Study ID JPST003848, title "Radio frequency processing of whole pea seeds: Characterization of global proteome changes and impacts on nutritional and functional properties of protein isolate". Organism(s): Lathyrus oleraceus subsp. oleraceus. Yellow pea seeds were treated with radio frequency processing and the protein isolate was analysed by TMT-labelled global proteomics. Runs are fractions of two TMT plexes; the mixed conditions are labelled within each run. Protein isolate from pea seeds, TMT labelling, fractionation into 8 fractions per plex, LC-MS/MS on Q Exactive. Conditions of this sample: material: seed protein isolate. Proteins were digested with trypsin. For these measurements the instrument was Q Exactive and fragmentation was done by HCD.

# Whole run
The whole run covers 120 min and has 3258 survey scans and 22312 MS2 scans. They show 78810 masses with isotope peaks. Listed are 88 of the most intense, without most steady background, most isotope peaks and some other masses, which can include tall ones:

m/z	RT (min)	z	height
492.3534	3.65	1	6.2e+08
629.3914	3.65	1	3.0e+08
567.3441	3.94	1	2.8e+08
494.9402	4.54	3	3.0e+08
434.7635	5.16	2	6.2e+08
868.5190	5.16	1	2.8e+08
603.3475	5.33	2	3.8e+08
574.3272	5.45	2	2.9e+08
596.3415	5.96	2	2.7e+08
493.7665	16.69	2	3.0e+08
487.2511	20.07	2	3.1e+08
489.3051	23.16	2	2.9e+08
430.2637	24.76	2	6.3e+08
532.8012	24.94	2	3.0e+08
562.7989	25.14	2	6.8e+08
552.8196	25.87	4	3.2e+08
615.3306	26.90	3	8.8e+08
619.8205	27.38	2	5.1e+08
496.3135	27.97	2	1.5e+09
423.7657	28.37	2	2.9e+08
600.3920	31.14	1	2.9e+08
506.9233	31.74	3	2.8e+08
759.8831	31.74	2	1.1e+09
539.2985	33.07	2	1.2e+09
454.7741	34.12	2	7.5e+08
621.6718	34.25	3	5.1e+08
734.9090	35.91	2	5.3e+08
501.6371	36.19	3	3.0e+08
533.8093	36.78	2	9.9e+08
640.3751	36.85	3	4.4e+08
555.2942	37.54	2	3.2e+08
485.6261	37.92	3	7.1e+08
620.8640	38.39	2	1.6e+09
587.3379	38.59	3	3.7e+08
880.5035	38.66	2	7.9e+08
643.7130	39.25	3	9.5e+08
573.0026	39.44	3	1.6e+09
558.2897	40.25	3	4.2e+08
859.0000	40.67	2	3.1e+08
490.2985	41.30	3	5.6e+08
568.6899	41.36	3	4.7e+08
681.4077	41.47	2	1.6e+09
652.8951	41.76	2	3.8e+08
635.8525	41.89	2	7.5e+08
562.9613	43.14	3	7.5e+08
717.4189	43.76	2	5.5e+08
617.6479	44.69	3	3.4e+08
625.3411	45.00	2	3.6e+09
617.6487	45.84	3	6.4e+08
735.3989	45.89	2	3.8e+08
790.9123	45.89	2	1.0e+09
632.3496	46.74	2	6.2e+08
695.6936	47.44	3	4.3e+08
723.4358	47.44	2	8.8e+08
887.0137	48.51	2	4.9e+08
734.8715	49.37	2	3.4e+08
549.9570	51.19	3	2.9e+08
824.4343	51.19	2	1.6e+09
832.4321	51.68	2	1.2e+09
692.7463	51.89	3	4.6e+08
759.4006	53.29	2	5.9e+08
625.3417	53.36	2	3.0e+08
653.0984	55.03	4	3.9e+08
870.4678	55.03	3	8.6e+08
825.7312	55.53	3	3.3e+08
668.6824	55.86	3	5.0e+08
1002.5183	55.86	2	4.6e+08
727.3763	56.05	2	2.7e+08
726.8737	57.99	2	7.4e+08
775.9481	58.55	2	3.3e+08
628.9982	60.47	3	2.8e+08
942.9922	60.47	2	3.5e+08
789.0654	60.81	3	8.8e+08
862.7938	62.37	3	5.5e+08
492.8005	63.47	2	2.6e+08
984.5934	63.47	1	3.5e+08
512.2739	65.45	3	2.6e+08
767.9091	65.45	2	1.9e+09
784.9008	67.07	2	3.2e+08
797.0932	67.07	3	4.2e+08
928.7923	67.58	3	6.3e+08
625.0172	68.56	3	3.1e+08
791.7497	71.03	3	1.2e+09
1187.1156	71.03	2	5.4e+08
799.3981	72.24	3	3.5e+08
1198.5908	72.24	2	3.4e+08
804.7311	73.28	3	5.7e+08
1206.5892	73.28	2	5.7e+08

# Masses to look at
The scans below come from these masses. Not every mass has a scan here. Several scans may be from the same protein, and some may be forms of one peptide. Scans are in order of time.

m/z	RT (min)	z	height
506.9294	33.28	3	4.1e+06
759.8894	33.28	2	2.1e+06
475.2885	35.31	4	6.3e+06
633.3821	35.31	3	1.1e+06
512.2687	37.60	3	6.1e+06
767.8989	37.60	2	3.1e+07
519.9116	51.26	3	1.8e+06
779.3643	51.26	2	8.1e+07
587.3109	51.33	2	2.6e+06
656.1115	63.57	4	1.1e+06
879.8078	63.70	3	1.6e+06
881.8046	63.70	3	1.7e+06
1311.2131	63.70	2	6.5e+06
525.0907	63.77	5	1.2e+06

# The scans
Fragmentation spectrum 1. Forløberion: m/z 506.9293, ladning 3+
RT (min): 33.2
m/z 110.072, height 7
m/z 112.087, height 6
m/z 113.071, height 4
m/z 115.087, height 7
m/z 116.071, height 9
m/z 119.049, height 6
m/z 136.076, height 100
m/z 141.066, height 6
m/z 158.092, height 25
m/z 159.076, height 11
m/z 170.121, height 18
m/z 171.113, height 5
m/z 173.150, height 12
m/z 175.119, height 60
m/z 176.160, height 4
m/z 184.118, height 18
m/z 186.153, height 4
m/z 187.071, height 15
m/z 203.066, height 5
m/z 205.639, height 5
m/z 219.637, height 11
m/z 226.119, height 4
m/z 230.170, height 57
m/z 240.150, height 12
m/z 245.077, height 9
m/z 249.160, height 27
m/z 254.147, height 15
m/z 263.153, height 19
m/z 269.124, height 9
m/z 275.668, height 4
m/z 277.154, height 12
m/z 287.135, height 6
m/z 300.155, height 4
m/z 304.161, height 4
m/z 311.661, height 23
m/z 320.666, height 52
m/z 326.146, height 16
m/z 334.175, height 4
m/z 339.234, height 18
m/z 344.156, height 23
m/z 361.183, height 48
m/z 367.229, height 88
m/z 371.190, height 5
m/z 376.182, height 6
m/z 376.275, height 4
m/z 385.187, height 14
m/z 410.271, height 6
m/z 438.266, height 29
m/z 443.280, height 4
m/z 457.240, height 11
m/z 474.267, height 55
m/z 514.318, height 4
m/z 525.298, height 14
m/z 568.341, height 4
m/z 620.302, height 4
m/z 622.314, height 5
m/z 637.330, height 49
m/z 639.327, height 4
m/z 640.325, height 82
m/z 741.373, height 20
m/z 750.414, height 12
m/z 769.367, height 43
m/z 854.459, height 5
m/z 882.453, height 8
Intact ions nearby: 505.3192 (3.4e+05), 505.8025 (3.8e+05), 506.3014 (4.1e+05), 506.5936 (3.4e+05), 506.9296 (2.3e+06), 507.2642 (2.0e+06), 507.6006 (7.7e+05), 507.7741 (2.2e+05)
Proposed peptides:
  (tmt)-HASDELYLGER, fair
  (tmt)-HASDEIYLGER, speculative
Protein: Seed linoleate 9S-lipoxygenase-3 (LOX1.3, P09918)
What each peak is (best match): 110.07 imm. H; 112.09 imm. R-NH3; 136.08 imm. Y; 141.07 internal AS-H2O; 158.09 y(1)-NH3; 159.08 internal AS; 171.11 internal LG; 175.12 y(1); 184.12 b(1)^2; 187.07 internal GE; 203.07 internal SD; 219.64 b(2)^2; 230.17 intact tag; 245.08 internal DE; 249.16 internal LY-CO; 254.15 b(3)-H2O^2; 263.15 b(3)^2; 277.15 internal LY; 287.14 y(2)-NH3; 300.16 internal LGE; 304.16 y(2); 311.66 b(4)-H2O^2; 320.67 b(4)^2; 334.18 internal YLG; 339.23 a(1); 344.16 y(3)-NH3; 361.18 y(3); 367.23 b(1); 376.18 b(5)-H2O^2; 385.19 b(5)^2; 410.27 a(2); 438.27 b(2); 457.24 y(4)-NH3; 474.27 y(4); 525.30 b(3); 620.30 y(5)-NH3; 622.31 b(4)-H2O; 637.33 y(5); 640.33 b(4); 741.37 a(5); 750.41 y(6); 769.37 b(5); 854.46 a(6); 882.45 b(6)

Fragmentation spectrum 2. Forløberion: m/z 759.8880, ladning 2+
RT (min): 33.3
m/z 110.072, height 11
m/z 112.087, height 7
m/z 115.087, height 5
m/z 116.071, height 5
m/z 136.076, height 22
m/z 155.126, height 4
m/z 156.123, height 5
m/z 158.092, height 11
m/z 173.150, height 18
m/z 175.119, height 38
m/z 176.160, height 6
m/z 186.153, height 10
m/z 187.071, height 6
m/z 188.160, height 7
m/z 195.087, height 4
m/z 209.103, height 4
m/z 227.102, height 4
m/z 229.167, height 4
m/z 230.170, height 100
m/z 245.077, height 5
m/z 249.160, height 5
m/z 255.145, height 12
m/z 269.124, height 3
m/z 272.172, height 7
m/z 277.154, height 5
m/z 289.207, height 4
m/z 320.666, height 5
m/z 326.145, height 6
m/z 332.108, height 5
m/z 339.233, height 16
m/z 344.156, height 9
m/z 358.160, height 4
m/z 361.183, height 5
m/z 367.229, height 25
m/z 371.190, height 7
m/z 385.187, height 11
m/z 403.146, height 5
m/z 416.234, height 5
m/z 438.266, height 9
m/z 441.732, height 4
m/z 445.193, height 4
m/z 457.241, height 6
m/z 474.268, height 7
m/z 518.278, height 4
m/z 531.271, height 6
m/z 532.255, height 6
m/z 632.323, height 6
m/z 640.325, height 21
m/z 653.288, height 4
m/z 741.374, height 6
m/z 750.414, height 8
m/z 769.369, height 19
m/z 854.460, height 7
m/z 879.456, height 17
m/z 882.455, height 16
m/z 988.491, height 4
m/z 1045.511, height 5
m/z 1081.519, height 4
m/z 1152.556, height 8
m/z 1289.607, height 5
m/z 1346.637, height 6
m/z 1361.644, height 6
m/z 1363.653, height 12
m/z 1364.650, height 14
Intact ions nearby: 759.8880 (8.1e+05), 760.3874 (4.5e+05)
Proposed peptides:
  (tmt)-HASDELYLGER, tentative
  (tmt)-HASDEIYLGER, speculative
Protein: Seed linoleate 9S-lipoxygenase-3 (LOX1.3, P09918)
What each peak is (best match): 110.07 imm. H; 112.09 imm. R-NH3; 136.08 imm. Y; 158.09 y(1)-NH3; 175.12 y(1); 187.07 internal GE; 230.17 intact tag; 245.08 internal DE; 249.16 internal LY-CO; 277.15 internal LY; 332.11 internal SDE; 339.23 a(1); 344.16 y(3)-NH3; 358.16 internal DEL; 361.18 y(3); 367.23 b(1); 385.19 b(5)^2; 403.15 internal ASDE; 438.27 b(2); 441.73 b(6)^2; 445.19 internal SDEL; 457.24 y(4)-NH3; 474.27 y(4); 532.26 y(9)-H2O^2; 640.33 b(4); 741.37 a(5); 750.41 y(6); 769.37 b(5); 854.46 a(6); 879.46 y(7); 882.46 b(6); 1045.51 b(7); 1081.52 y(9); 1152.56 y(10)

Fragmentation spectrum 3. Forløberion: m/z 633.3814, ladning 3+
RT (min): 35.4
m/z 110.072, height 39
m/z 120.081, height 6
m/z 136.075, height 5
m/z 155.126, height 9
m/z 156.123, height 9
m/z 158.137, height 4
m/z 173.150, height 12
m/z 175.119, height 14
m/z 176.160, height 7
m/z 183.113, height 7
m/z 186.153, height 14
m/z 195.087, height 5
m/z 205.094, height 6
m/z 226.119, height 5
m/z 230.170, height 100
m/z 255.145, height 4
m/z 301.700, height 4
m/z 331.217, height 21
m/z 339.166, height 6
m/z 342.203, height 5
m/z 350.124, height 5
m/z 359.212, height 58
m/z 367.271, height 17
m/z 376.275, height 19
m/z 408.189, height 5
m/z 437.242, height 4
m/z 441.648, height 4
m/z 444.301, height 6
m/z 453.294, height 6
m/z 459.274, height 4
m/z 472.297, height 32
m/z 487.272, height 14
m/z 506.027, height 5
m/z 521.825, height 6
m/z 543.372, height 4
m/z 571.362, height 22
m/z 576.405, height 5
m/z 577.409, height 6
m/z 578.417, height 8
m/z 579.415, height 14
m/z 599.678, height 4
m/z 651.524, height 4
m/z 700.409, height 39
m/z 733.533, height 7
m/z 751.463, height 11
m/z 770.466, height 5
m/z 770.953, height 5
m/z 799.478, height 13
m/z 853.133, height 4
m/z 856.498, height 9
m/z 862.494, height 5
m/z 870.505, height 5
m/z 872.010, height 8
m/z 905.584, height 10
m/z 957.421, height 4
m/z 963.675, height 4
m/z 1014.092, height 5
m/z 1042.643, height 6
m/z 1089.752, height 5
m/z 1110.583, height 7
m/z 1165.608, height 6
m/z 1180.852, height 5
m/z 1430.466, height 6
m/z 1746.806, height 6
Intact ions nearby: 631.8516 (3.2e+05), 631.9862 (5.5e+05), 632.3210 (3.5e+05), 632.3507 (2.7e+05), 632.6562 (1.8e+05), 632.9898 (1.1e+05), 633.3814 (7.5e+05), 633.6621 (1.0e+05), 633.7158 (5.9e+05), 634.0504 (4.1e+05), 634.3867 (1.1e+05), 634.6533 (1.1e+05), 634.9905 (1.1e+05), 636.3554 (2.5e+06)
Proposed peptides:
  (tmt)-ELVEVGHGDK(tmt)K(tmt), firm
Protein: Seed linoleate 9S-lipoxygenase-3 (LOX1.3, P09918)
What each peak is: 110.07 imm. H; 195.09 internal GH; 230.17 intact tag; 331.22 a(1); 342.20 internal LVE; 359.21 b(1); 367.27 y(2)^2; 376.28 y(1); 444.30 a(2); 453.29 y(4)^2; 472.30 b(2); 521.83 y(5)^2; 543.37 a(3); 571.36 b(3); 700.41 b(4); 733.53 y(2); 770.47 y(10)^2; 799.48 b(5); 856.50 b(6); 905.58 y(4); 1042.64 y(5); 1165.61 b(9)

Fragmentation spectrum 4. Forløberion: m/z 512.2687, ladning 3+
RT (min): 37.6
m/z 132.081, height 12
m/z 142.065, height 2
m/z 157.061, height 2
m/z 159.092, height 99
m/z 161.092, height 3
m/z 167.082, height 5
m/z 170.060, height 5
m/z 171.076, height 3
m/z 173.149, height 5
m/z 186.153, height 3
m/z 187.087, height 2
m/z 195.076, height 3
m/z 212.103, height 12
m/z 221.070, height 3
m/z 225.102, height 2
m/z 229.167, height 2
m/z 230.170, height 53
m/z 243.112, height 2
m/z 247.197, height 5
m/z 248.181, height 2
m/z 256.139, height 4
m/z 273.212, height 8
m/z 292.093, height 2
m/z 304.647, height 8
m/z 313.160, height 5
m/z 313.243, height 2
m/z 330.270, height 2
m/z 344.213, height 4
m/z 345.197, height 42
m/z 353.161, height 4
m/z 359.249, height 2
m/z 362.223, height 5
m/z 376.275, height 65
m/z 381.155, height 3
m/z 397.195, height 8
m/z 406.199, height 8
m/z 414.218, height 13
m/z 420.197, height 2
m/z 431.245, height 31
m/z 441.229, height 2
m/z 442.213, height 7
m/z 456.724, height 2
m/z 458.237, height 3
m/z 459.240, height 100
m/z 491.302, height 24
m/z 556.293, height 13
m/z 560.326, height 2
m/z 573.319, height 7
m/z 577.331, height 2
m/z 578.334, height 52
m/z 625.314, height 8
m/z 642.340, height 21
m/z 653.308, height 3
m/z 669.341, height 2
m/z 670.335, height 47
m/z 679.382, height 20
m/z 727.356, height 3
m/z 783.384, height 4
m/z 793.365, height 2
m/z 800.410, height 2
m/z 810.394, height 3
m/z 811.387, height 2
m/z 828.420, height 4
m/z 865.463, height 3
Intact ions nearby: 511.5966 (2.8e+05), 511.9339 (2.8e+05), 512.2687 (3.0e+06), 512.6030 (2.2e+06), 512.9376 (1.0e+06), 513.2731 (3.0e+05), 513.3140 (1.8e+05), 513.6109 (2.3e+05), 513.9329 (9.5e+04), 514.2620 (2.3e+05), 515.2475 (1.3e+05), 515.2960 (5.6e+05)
Proposed peptides:
  (tmt)-DNPNWTSDK(tmt), firm
Protein: Seed linoleate 9S-lipoxygenase-3 (LOX1.3, P09918)
What each peak is: 159.09 imm. W; 212.10 internal NP; 230.17 intact tag; 345.20 b(1); 359.25 y(1)-NH3; 376.28 y(1); 431.25 a(2); 441.23 b(2)-H2O; 442.21 b(2)-NH3; 459.24 b(2); 491.30 y(2); 556.29 b(3); 560.33 y(3)-H2O; 578.33 y(3); 642.34 a(4); 653.31 b(4)-NH3; 670.34 b(4); 679.38 y(4); 865.46 y(5)

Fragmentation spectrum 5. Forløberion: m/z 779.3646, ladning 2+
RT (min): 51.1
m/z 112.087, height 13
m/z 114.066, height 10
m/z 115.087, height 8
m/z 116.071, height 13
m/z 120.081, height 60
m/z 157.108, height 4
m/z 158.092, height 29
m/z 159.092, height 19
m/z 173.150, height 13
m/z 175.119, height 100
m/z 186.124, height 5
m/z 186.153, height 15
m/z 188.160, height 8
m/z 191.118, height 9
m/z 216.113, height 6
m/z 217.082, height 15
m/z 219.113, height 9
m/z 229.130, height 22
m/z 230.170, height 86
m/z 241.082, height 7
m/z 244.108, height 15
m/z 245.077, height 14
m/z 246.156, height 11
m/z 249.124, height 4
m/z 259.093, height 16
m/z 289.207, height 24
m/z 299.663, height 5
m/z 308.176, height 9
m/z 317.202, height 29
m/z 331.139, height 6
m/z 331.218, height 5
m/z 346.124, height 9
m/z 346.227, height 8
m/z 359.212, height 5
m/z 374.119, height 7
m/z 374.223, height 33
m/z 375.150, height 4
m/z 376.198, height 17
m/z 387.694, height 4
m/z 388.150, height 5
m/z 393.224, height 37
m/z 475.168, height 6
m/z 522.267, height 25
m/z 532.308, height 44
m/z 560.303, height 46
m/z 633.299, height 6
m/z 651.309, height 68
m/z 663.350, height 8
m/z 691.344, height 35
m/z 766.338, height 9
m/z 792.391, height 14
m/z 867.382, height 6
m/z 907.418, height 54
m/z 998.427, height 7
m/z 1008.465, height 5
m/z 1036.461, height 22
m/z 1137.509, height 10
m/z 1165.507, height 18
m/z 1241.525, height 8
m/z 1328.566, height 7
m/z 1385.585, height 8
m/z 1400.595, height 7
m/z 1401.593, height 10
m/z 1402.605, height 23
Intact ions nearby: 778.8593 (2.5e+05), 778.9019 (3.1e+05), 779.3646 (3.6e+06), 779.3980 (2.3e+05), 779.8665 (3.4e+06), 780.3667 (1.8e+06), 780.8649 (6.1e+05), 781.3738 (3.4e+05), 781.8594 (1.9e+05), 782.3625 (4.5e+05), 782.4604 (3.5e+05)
Proposed peptides:
  (tmt)-SGWMTDEEFAR, firm
Protein: Seed linoleate 9S-lipoxygenase-3 (LOX1.3, P09918)
What each peak is: 112.09 imm. R-NH3; 120.08 imm. F; 157.11 y(1)-H2O; 158.09 y(1)-NH3; 159.09 imm. W; 175.12 y(1); 191.12 internal FA-CO; 216.11 internal GW-CO; 217.08 internal TD; 219.11 internal FA; 229.13 y(2)-NH3; 230.17 intact tag; 241.08 internal EE-H2O; 244.11 internal GW; 245.08 internal DE; 246.16 y(2); 259.09 internal EE; 289.21 a(1); 317.20 b(1); 346.12 internal TDE; 346.23 a(2); 374.12 internal DEE; 374.22 b(2); 375.15 internal GWM; 376.20 y(3)-NH3; 393.22 y(3); 475.17 internal TDEE; 522.27 y(4); 532.31 a(3); 560.30 b(3); 633.30 y(5)-H2O; 651.31 y(5); 663.35 a(4); 691.34 b(4); 766.34 y(6); 792.39 b(5); 867.38 y(7); 907.42 b(6); 998.43 y(8); 1008.47 a(7); 1036.46 b(7); 1137.51 a(8); 1165.51 b(8); 1241.53 y(10)

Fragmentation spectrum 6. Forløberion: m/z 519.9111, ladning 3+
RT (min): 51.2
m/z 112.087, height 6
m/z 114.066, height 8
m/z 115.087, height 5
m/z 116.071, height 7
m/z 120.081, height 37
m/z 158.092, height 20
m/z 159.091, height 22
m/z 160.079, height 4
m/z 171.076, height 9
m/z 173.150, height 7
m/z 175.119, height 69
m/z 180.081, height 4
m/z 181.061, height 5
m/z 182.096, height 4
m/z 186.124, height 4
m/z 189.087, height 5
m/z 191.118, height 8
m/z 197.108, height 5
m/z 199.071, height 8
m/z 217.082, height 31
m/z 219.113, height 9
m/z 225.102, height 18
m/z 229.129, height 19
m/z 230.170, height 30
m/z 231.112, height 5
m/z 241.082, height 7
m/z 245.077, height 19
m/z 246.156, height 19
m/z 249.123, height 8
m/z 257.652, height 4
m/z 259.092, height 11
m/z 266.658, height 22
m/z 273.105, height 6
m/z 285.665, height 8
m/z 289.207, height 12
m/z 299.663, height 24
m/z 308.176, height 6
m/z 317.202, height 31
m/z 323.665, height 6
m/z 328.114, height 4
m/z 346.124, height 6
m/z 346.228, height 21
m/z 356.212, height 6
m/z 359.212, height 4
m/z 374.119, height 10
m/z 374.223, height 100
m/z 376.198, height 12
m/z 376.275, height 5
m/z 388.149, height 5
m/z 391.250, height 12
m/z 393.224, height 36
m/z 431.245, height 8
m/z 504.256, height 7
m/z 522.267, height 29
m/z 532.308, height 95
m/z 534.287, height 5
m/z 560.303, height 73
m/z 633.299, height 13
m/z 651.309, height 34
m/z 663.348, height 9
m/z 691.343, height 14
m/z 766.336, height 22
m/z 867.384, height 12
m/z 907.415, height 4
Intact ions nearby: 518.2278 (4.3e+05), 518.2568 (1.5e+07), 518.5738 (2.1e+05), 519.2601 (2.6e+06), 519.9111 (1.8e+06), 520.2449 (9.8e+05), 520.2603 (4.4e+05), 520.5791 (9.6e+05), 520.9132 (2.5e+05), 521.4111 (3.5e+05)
Same neutral mass as scan 5, in a different charge state and at about the same time. Shared peaks include scan 5's b(6), y(1), y(2), y(3), y(4), y(5), y(6) and y(7).
Proposed peptides:
  (tmt)-SGWMTDEEFAR, firm
Protein: Seed linoleate 9S-lipoxygenase-3 (LOX1.3, P09918)
What each peak is: 112.09 imm. R-NH3; 120.08 imm. F; 158.09 y(1)-NH3; 159.09 imm. W; 175.12 y(1); 189.09 internal TD-CO; 191.12 internal FA-CO; 199.07 internal TD-H2O; 217.08 internal TD; 219.11 internal FA; 229.13 y(2)-NH3; 230.17 intact tag; 241.08 internal EE-H2O; 245.08 internal DE; 246.16 y(2); 259.09 internal EE; 289.21 a(1); 317.20 b(1); 328.11 internal TDE-H2O; 346.12 internal TDE; 346.23 a(2); 356.21 b(2)-H2O; 374.12 internal DEE; 374.22 b(2); 376.20 y(3)-NH3; 393.22 y(3); 504.26 y(4)-H2O; 522.27 y(4); 532.31 a(3); 560.30 b(3); 633.30 y(5)-H2O; 651.31 y(5); 663.35 a(4); 691.34 b(4); 766.34 y(6); 867.38 y(7); 907.42 b(6)

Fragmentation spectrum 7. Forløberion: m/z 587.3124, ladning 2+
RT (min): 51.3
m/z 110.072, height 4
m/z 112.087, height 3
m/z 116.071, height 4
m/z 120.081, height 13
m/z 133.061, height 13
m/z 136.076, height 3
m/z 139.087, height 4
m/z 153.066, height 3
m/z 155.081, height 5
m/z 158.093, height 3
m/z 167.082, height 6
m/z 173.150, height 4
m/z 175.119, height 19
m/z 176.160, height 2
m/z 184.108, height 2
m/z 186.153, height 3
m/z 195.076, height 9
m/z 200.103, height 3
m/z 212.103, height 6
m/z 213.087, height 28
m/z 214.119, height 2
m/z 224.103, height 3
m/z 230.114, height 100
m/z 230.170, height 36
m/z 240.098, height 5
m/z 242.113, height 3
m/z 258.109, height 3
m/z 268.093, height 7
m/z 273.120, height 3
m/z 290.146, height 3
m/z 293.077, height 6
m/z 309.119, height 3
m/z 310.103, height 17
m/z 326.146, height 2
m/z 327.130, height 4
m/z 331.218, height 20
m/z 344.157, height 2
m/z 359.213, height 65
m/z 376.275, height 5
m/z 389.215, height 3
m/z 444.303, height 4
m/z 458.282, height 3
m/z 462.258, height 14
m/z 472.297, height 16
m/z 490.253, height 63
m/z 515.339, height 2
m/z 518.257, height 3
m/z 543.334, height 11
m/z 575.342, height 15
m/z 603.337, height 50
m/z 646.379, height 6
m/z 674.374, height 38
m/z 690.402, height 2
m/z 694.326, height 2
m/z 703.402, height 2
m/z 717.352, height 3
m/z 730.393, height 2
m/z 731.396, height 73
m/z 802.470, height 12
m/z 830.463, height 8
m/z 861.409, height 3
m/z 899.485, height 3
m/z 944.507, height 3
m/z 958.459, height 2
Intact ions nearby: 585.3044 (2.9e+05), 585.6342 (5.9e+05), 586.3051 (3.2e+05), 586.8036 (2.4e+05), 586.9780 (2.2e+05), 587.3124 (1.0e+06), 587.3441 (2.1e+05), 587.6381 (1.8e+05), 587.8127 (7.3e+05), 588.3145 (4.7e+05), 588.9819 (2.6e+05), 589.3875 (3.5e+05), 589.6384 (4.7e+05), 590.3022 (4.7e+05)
Proposed peptides:
  (tmt)-EMLAGVNPN, good
  (tmt)-EMIAGVNPN, speculative
Protein: Seed linoleate 9S-lipoxygenase-3 (LOX1.3, P09918)
What each peak is (best match): 133.06 y(1); 212.10 y(2)-H2O; 213.09 y(2)-NH3; 214.12 internal VN; 230.11 y(2); 230.17 intact tag; 326.15 y(3)-H2O; 327.13 y(3)-NH3; 331.22 a(1); 344.16 y(3); 359.21 b(1); 462.26 a(2); 490.25 b(2); 575.34 a(3); 603.34 b(3); 646.38 a(4); 674.37 b(4); 703.40 a(5); 731.40 b(5); 802.47 a(6); 830.46 b(6); 944.51 b(7)

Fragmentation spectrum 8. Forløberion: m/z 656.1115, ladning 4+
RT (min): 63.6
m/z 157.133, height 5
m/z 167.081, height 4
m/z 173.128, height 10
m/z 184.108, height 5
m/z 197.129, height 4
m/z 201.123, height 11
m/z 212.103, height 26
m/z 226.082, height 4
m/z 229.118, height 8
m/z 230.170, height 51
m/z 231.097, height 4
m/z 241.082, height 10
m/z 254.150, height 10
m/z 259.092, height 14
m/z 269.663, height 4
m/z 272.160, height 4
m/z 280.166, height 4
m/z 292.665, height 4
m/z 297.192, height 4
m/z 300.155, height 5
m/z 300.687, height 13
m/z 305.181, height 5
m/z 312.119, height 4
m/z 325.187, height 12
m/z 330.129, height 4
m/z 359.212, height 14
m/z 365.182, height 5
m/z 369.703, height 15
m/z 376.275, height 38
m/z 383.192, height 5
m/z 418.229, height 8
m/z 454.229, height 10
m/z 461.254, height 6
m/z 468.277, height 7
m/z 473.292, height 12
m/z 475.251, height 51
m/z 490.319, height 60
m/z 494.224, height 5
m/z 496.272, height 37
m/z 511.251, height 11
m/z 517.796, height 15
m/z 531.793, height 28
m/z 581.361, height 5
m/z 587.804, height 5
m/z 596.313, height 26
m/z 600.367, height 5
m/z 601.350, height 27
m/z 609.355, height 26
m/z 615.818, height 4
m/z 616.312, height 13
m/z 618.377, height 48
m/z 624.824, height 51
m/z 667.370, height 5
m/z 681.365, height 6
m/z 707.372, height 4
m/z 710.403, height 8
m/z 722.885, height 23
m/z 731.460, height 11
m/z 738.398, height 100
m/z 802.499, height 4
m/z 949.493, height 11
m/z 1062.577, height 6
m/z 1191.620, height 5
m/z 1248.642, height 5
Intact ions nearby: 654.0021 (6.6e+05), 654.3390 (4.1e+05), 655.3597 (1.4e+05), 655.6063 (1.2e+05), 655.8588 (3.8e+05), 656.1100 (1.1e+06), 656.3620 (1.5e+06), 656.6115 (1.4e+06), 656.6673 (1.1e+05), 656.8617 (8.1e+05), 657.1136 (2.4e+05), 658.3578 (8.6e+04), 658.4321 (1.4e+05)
Proposed peptides:
  (tmt)-EHLEPNLEGLTVEEAIQNK(tmt), firm
Protein: Seed linoleate 9S-lipoxygenase-3 (LOX1.3, P09918)
What each peak is: 173.13 internal TV-CO; 184.11 internal PN-CO; 201.12 internal TV; 212.10 internal PN; 229.12 internal VE; 230.17 intact tag; 231.10 internal EE-CO; 241.08 internal EE-H2O; 254.15 internal GLT-H2O; 259.09 internal EE; 272.16 internal GLT; 300.16 internal LEG; 305.18 b(3)^2; 312.12 internal EEA-H2O; 325.19 internal PNL; 330.13 internal EEA; 359.21 b(1); 369.70 b(4)^2; 376.28 y(1); 418.23 b(5)^2; 454.23 internal LEPN; 468.28 a(2); 473.29 y(2)-NH3; 475.25 b(6)^2; 490.32 y(2); 496.27 b(2); 511.25 internal PNLEG; 531.79 b(7)^2; 581.36 a(3); 587.80 b(8)-NH3^2; 596.31 b(8)^2; 600.37 y(3)-H2O; 601.35 y(3)-NH3; 609.36 b(3); 615.82 b(9)-H2O^2; 616.31 b(9)-NH3^2; 618.38 y(3); 624.82 b(9)^2; 681.37 b(10)^2; 710.40 a(4); 722.89 b(11)-H2O^2; 731.46 y(4); 738.40 b(4); 802.50 y(5); 949.49 b(6); 1062.58 b(7); 1191.62 b(8); 1248.64 b(9)

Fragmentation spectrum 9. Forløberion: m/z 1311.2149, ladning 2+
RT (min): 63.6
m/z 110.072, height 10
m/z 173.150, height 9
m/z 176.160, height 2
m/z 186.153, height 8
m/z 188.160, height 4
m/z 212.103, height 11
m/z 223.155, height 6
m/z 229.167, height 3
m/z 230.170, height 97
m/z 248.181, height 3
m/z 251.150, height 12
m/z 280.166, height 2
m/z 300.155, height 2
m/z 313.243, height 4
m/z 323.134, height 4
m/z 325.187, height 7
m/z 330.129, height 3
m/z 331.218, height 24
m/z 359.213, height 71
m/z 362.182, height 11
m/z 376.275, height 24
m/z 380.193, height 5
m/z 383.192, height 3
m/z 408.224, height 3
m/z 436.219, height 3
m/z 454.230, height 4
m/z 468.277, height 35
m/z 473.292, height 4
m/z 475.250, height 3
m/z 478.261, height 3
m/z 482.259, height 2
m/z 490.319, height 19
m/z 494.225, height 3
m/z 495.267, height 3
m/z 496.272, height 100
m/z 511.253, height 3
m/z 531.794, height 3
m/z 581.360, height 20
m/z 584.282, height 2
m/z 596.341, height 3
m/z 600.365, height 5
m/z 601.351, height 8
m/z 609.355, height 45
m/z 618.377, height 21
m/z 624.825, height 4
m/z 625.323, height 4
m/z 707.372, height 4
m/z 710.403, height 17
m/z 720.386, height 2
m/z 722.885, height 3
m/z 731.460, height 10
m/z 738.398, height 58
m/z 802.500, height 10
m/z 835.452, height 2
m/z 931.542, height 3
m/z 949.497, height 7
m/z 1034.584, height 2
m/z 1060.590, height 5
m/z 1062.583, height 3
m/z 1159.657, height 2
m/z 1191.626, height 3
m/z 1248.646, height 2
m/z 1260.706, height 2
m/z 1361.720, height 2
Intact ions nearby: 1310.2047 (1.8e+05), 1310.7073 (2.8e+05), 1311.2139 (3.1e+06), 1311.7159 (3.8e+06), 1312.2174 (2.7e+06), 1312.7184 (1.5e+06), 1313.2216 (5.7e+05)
Same neutral mass as scan 8, in a different charge state and at about the same time. The peaks in common include that scan's b(8), b(9), b(9)^2, y(1), y(2), y(3), y(4) and y(5).
Proposed peptides:
  (tmt)-EHLEPNLEGLTVEEAIQNK(tmt), firm
Protein: Seed linoleate 9S-lipoxygenase-3 (LOX1.3, P09918)
What each peak is: 110.07 imm. H; 212.10 internal PN; 223.16 internal HL-CO; 230.17 intact tag; 251.15 internal HL; 300.16 internal LEG; 325.19 internal PNL; 330.13 internal EEA; 331.22 a(1); 359.21 b(1); 362.18 internal HLE-H2O; 376.28 y(1); 380.19 internal HLE; 454.23 internal LEPN; 468.28 a(2); 473.29 y(2)-NH3; 478.26 b(2)-H2O; 490.32 y(2); 496.27 b(2); 511.25 internal PNLEG; 581.36 a(3); 600.37 y(3)-H2O; 601.35 y(3)-NH3; 609.36 b(3); 618.38 y(3); 624.83 b(9)^2; 625.32 b(9)^2 13C; 710.40 a(4); 720.39 b(4)-H2O; 722.89 b(11)-H2O^2; 731.46 y(4); 738.40 b(4); 802.50 y(5); 835.45 b(5); 931.54 y(6); 949.50 b(6); 1034.58 a(7); 1060.59 y(7); 1062.58 b(7); 1159.66 y(8); 1191.63 b(8); 1248.65 b(9); 1260.71 y(9); 1361.72 b(10)

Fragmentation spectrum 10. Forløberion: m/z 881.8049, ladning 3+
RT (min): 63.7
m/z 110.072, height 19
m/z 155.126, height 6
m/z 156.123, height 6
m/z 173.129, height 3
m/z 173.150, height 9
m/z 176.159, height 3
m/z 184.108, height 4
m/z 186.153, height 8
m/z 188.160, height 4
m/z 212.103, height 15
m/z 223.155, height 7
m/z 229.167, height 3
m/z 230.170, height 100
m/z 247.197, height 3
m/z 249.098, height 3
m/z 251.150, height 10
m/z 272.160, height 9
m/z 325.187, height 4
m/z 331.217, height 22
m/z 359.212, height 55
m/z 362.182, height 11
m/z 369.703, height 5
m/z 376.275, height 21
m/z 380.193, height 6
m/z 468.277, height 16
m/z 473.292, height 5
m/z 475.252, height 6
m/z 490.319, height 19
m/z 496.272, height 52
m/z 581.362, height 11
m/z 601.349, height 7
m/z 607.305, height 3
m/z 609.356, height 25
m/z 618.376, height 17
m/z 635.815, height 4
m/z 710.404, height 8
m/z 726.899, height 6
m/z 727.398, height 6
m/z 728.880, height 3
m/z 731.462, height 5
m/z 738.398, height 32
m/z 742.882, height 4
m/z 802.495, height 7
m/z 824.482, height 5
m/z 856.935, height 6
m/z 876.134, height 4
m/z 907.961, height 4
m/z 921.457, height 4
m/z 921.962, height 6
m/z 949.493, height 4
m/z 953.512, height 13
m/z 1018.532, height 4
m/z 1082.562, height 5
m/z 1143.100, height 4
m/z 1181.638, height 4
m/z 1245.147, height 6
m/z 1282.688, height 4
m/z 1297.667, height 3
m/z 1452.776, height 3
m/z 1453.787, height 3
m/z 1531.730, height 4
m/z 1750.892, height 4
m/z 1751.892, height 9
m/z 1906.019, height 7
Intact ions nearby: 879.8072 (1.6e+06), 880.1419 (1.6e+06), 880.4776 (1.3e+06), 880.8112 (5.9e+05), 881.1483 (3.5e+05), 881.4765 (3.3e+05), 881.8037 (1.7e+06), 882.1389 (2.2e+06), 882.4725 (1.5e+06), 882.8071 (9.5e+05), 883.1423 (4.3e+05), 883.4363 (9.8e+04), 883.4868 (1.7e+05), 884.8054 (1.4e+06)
Proposed peptides: no confident match

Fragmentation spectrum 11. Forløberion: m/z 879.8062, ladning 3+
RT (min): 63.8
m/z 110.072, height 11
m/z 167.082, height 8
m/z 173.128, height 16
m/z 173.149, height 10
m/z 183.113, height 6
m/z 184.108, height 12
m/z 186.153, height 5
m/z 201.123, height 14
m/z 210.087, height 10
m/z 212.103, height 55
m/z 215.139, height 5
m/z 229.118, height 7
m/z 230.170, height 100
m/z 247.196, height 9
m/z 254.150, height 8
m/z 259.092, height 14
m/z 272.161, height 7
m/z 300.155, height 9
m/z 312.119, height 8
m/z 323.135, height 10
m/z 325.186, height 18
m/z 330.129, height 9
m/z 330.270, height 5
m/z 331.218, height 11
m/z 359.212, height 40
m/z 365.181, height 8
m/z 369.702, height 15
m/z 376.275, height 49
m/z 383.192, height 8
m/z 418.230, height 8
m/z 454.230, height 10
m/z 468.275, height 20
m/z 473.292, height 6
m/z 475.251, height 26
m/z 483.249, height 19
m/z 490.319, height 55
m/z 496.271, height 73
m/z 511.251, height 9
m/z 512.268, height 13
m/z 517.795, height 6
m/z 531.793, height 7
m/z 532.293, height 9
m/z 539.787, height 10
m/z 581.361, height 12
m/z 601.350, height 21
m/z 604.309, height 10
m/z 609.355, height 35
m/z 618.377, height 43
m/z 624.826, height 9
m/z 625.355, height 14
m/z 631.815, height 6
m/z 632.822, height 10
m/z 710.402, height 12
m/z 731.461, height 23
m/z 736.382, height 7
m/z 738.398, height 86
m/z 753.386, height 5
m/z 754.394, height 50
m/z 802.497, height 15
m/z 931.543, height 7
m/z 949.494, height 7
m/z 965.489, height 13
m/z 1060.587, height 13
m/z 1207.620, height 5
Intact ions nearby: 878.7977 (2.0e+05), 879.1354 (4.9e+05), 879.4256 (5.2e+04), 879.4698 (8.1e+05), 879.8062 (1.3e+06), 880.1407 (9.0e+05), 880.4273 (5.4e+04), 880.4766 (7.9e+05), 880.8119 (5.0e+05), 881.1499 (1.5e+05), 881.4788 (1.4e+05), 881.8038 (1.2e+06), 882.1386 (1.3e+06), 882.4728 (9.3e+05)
Proposed peptides:
  (tmt)-EHLEP(ox)NLEGLTVEEAIQNK(tmt), tentative
  (tmt)-EH(ox)LEPNLEGLTVEEAIQNK(tmt), speculative
Protein: Seed linoleate 9S-lipoxygenase-3 (LOX1.3, P09918), if the peptide is right
What each peak is (best match): 110.07 imm. H; 173.13 internal TV-CO; 183.11 internal TV-H2O; 201.12 internal TV; 215.14 internal LT; 229.12 internal VE; 230.17 intact tag; 254.15 internal GLT-H2O; 259.09 internal EE; 272.16 internal GLT; 300.16 internal LEG; 312.12 internal EEA-H2O; 330.13 internal EEA; 331.22 a(1); 359.21 b(1); 369.70 b(4)^2; 376.28 y(1); 468.28 a(2); 473.29 y(2)-NH3; 483.25 b(6)^2; 490.32 y(2); 496.27 b(2); 539.79 b(7)^2; 581.36 a(3); 601.35 y(3)-NH3; 604.31 b(8)^2; 609.36 b(3); 618.38 y(3); 632.82 b(9)^2; 710.40 a(4); 731.46 y(4); 738.40 b(4); 802.50 y(5); 931.54 y(6); 965.49 b(6); 1060.59 y(7); 1207.62 b(8)

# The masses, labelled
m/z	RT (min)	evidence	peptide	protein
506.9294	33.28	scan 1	(tmt)-HASDELYLGER (I or L uncertain)	LOX1.3
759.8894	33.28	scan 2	(tmt)-HASDELYLGER (I or L uncertain)	LOX1.3
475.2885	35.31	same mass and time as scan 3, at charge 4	(tmt)-ELVEVGHGDK(tmt)K(tmt)	LOX1.3
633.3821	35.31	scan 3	(tmt)-ELVEVGHGDK(tmt)K(tmt)	LOX1.3
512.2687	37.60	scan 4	(tmt)-DNPNWTSDK(tmt)	LOX1.3
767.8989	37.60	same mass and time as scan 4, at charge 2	(tmt)-DNPNWTSDK(tmt)	LOX1.3
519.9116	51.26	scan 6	(tmt)-SGWMTDEEFAR	LOX1.3
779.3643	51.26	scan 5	(tmt)-SGWMTDEEFAR	LOX1.3
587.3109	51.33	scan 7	(tmt)-EMLAGVNPN	LOX1.3
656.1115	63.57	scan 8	(tmt)-EHLEPNLEGLTVEEAIQNK(tmt)	LOX1.3
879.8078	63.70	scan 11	(tmt)-EHLEP(ox)NLEGLTVEEAIQNK(tmt) (only a guess)	LOX1.3, if the peptide is right
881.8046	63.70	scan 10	unknown	-
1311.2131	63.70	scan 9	(tmt)-EHLEPNLEGLTVEEAIQNK(tmt)	LOX1.3
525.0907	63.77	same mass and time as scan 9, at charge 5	(tmt)-EHLEPNLEGLTVEEAIQNK(tmt)	LOX1.3

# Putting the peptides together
- Scans 1, 2, 3, 4, 5, 6, 7, 8 and 9: 6 peptides of Seed linoleate 9S-lipoxygenase-3 (LOX1.3, P09918). These scans cover residues 360-379, 408-426, 674-684 and 780-799 of its 861 residues. Scan 11 may belong here too.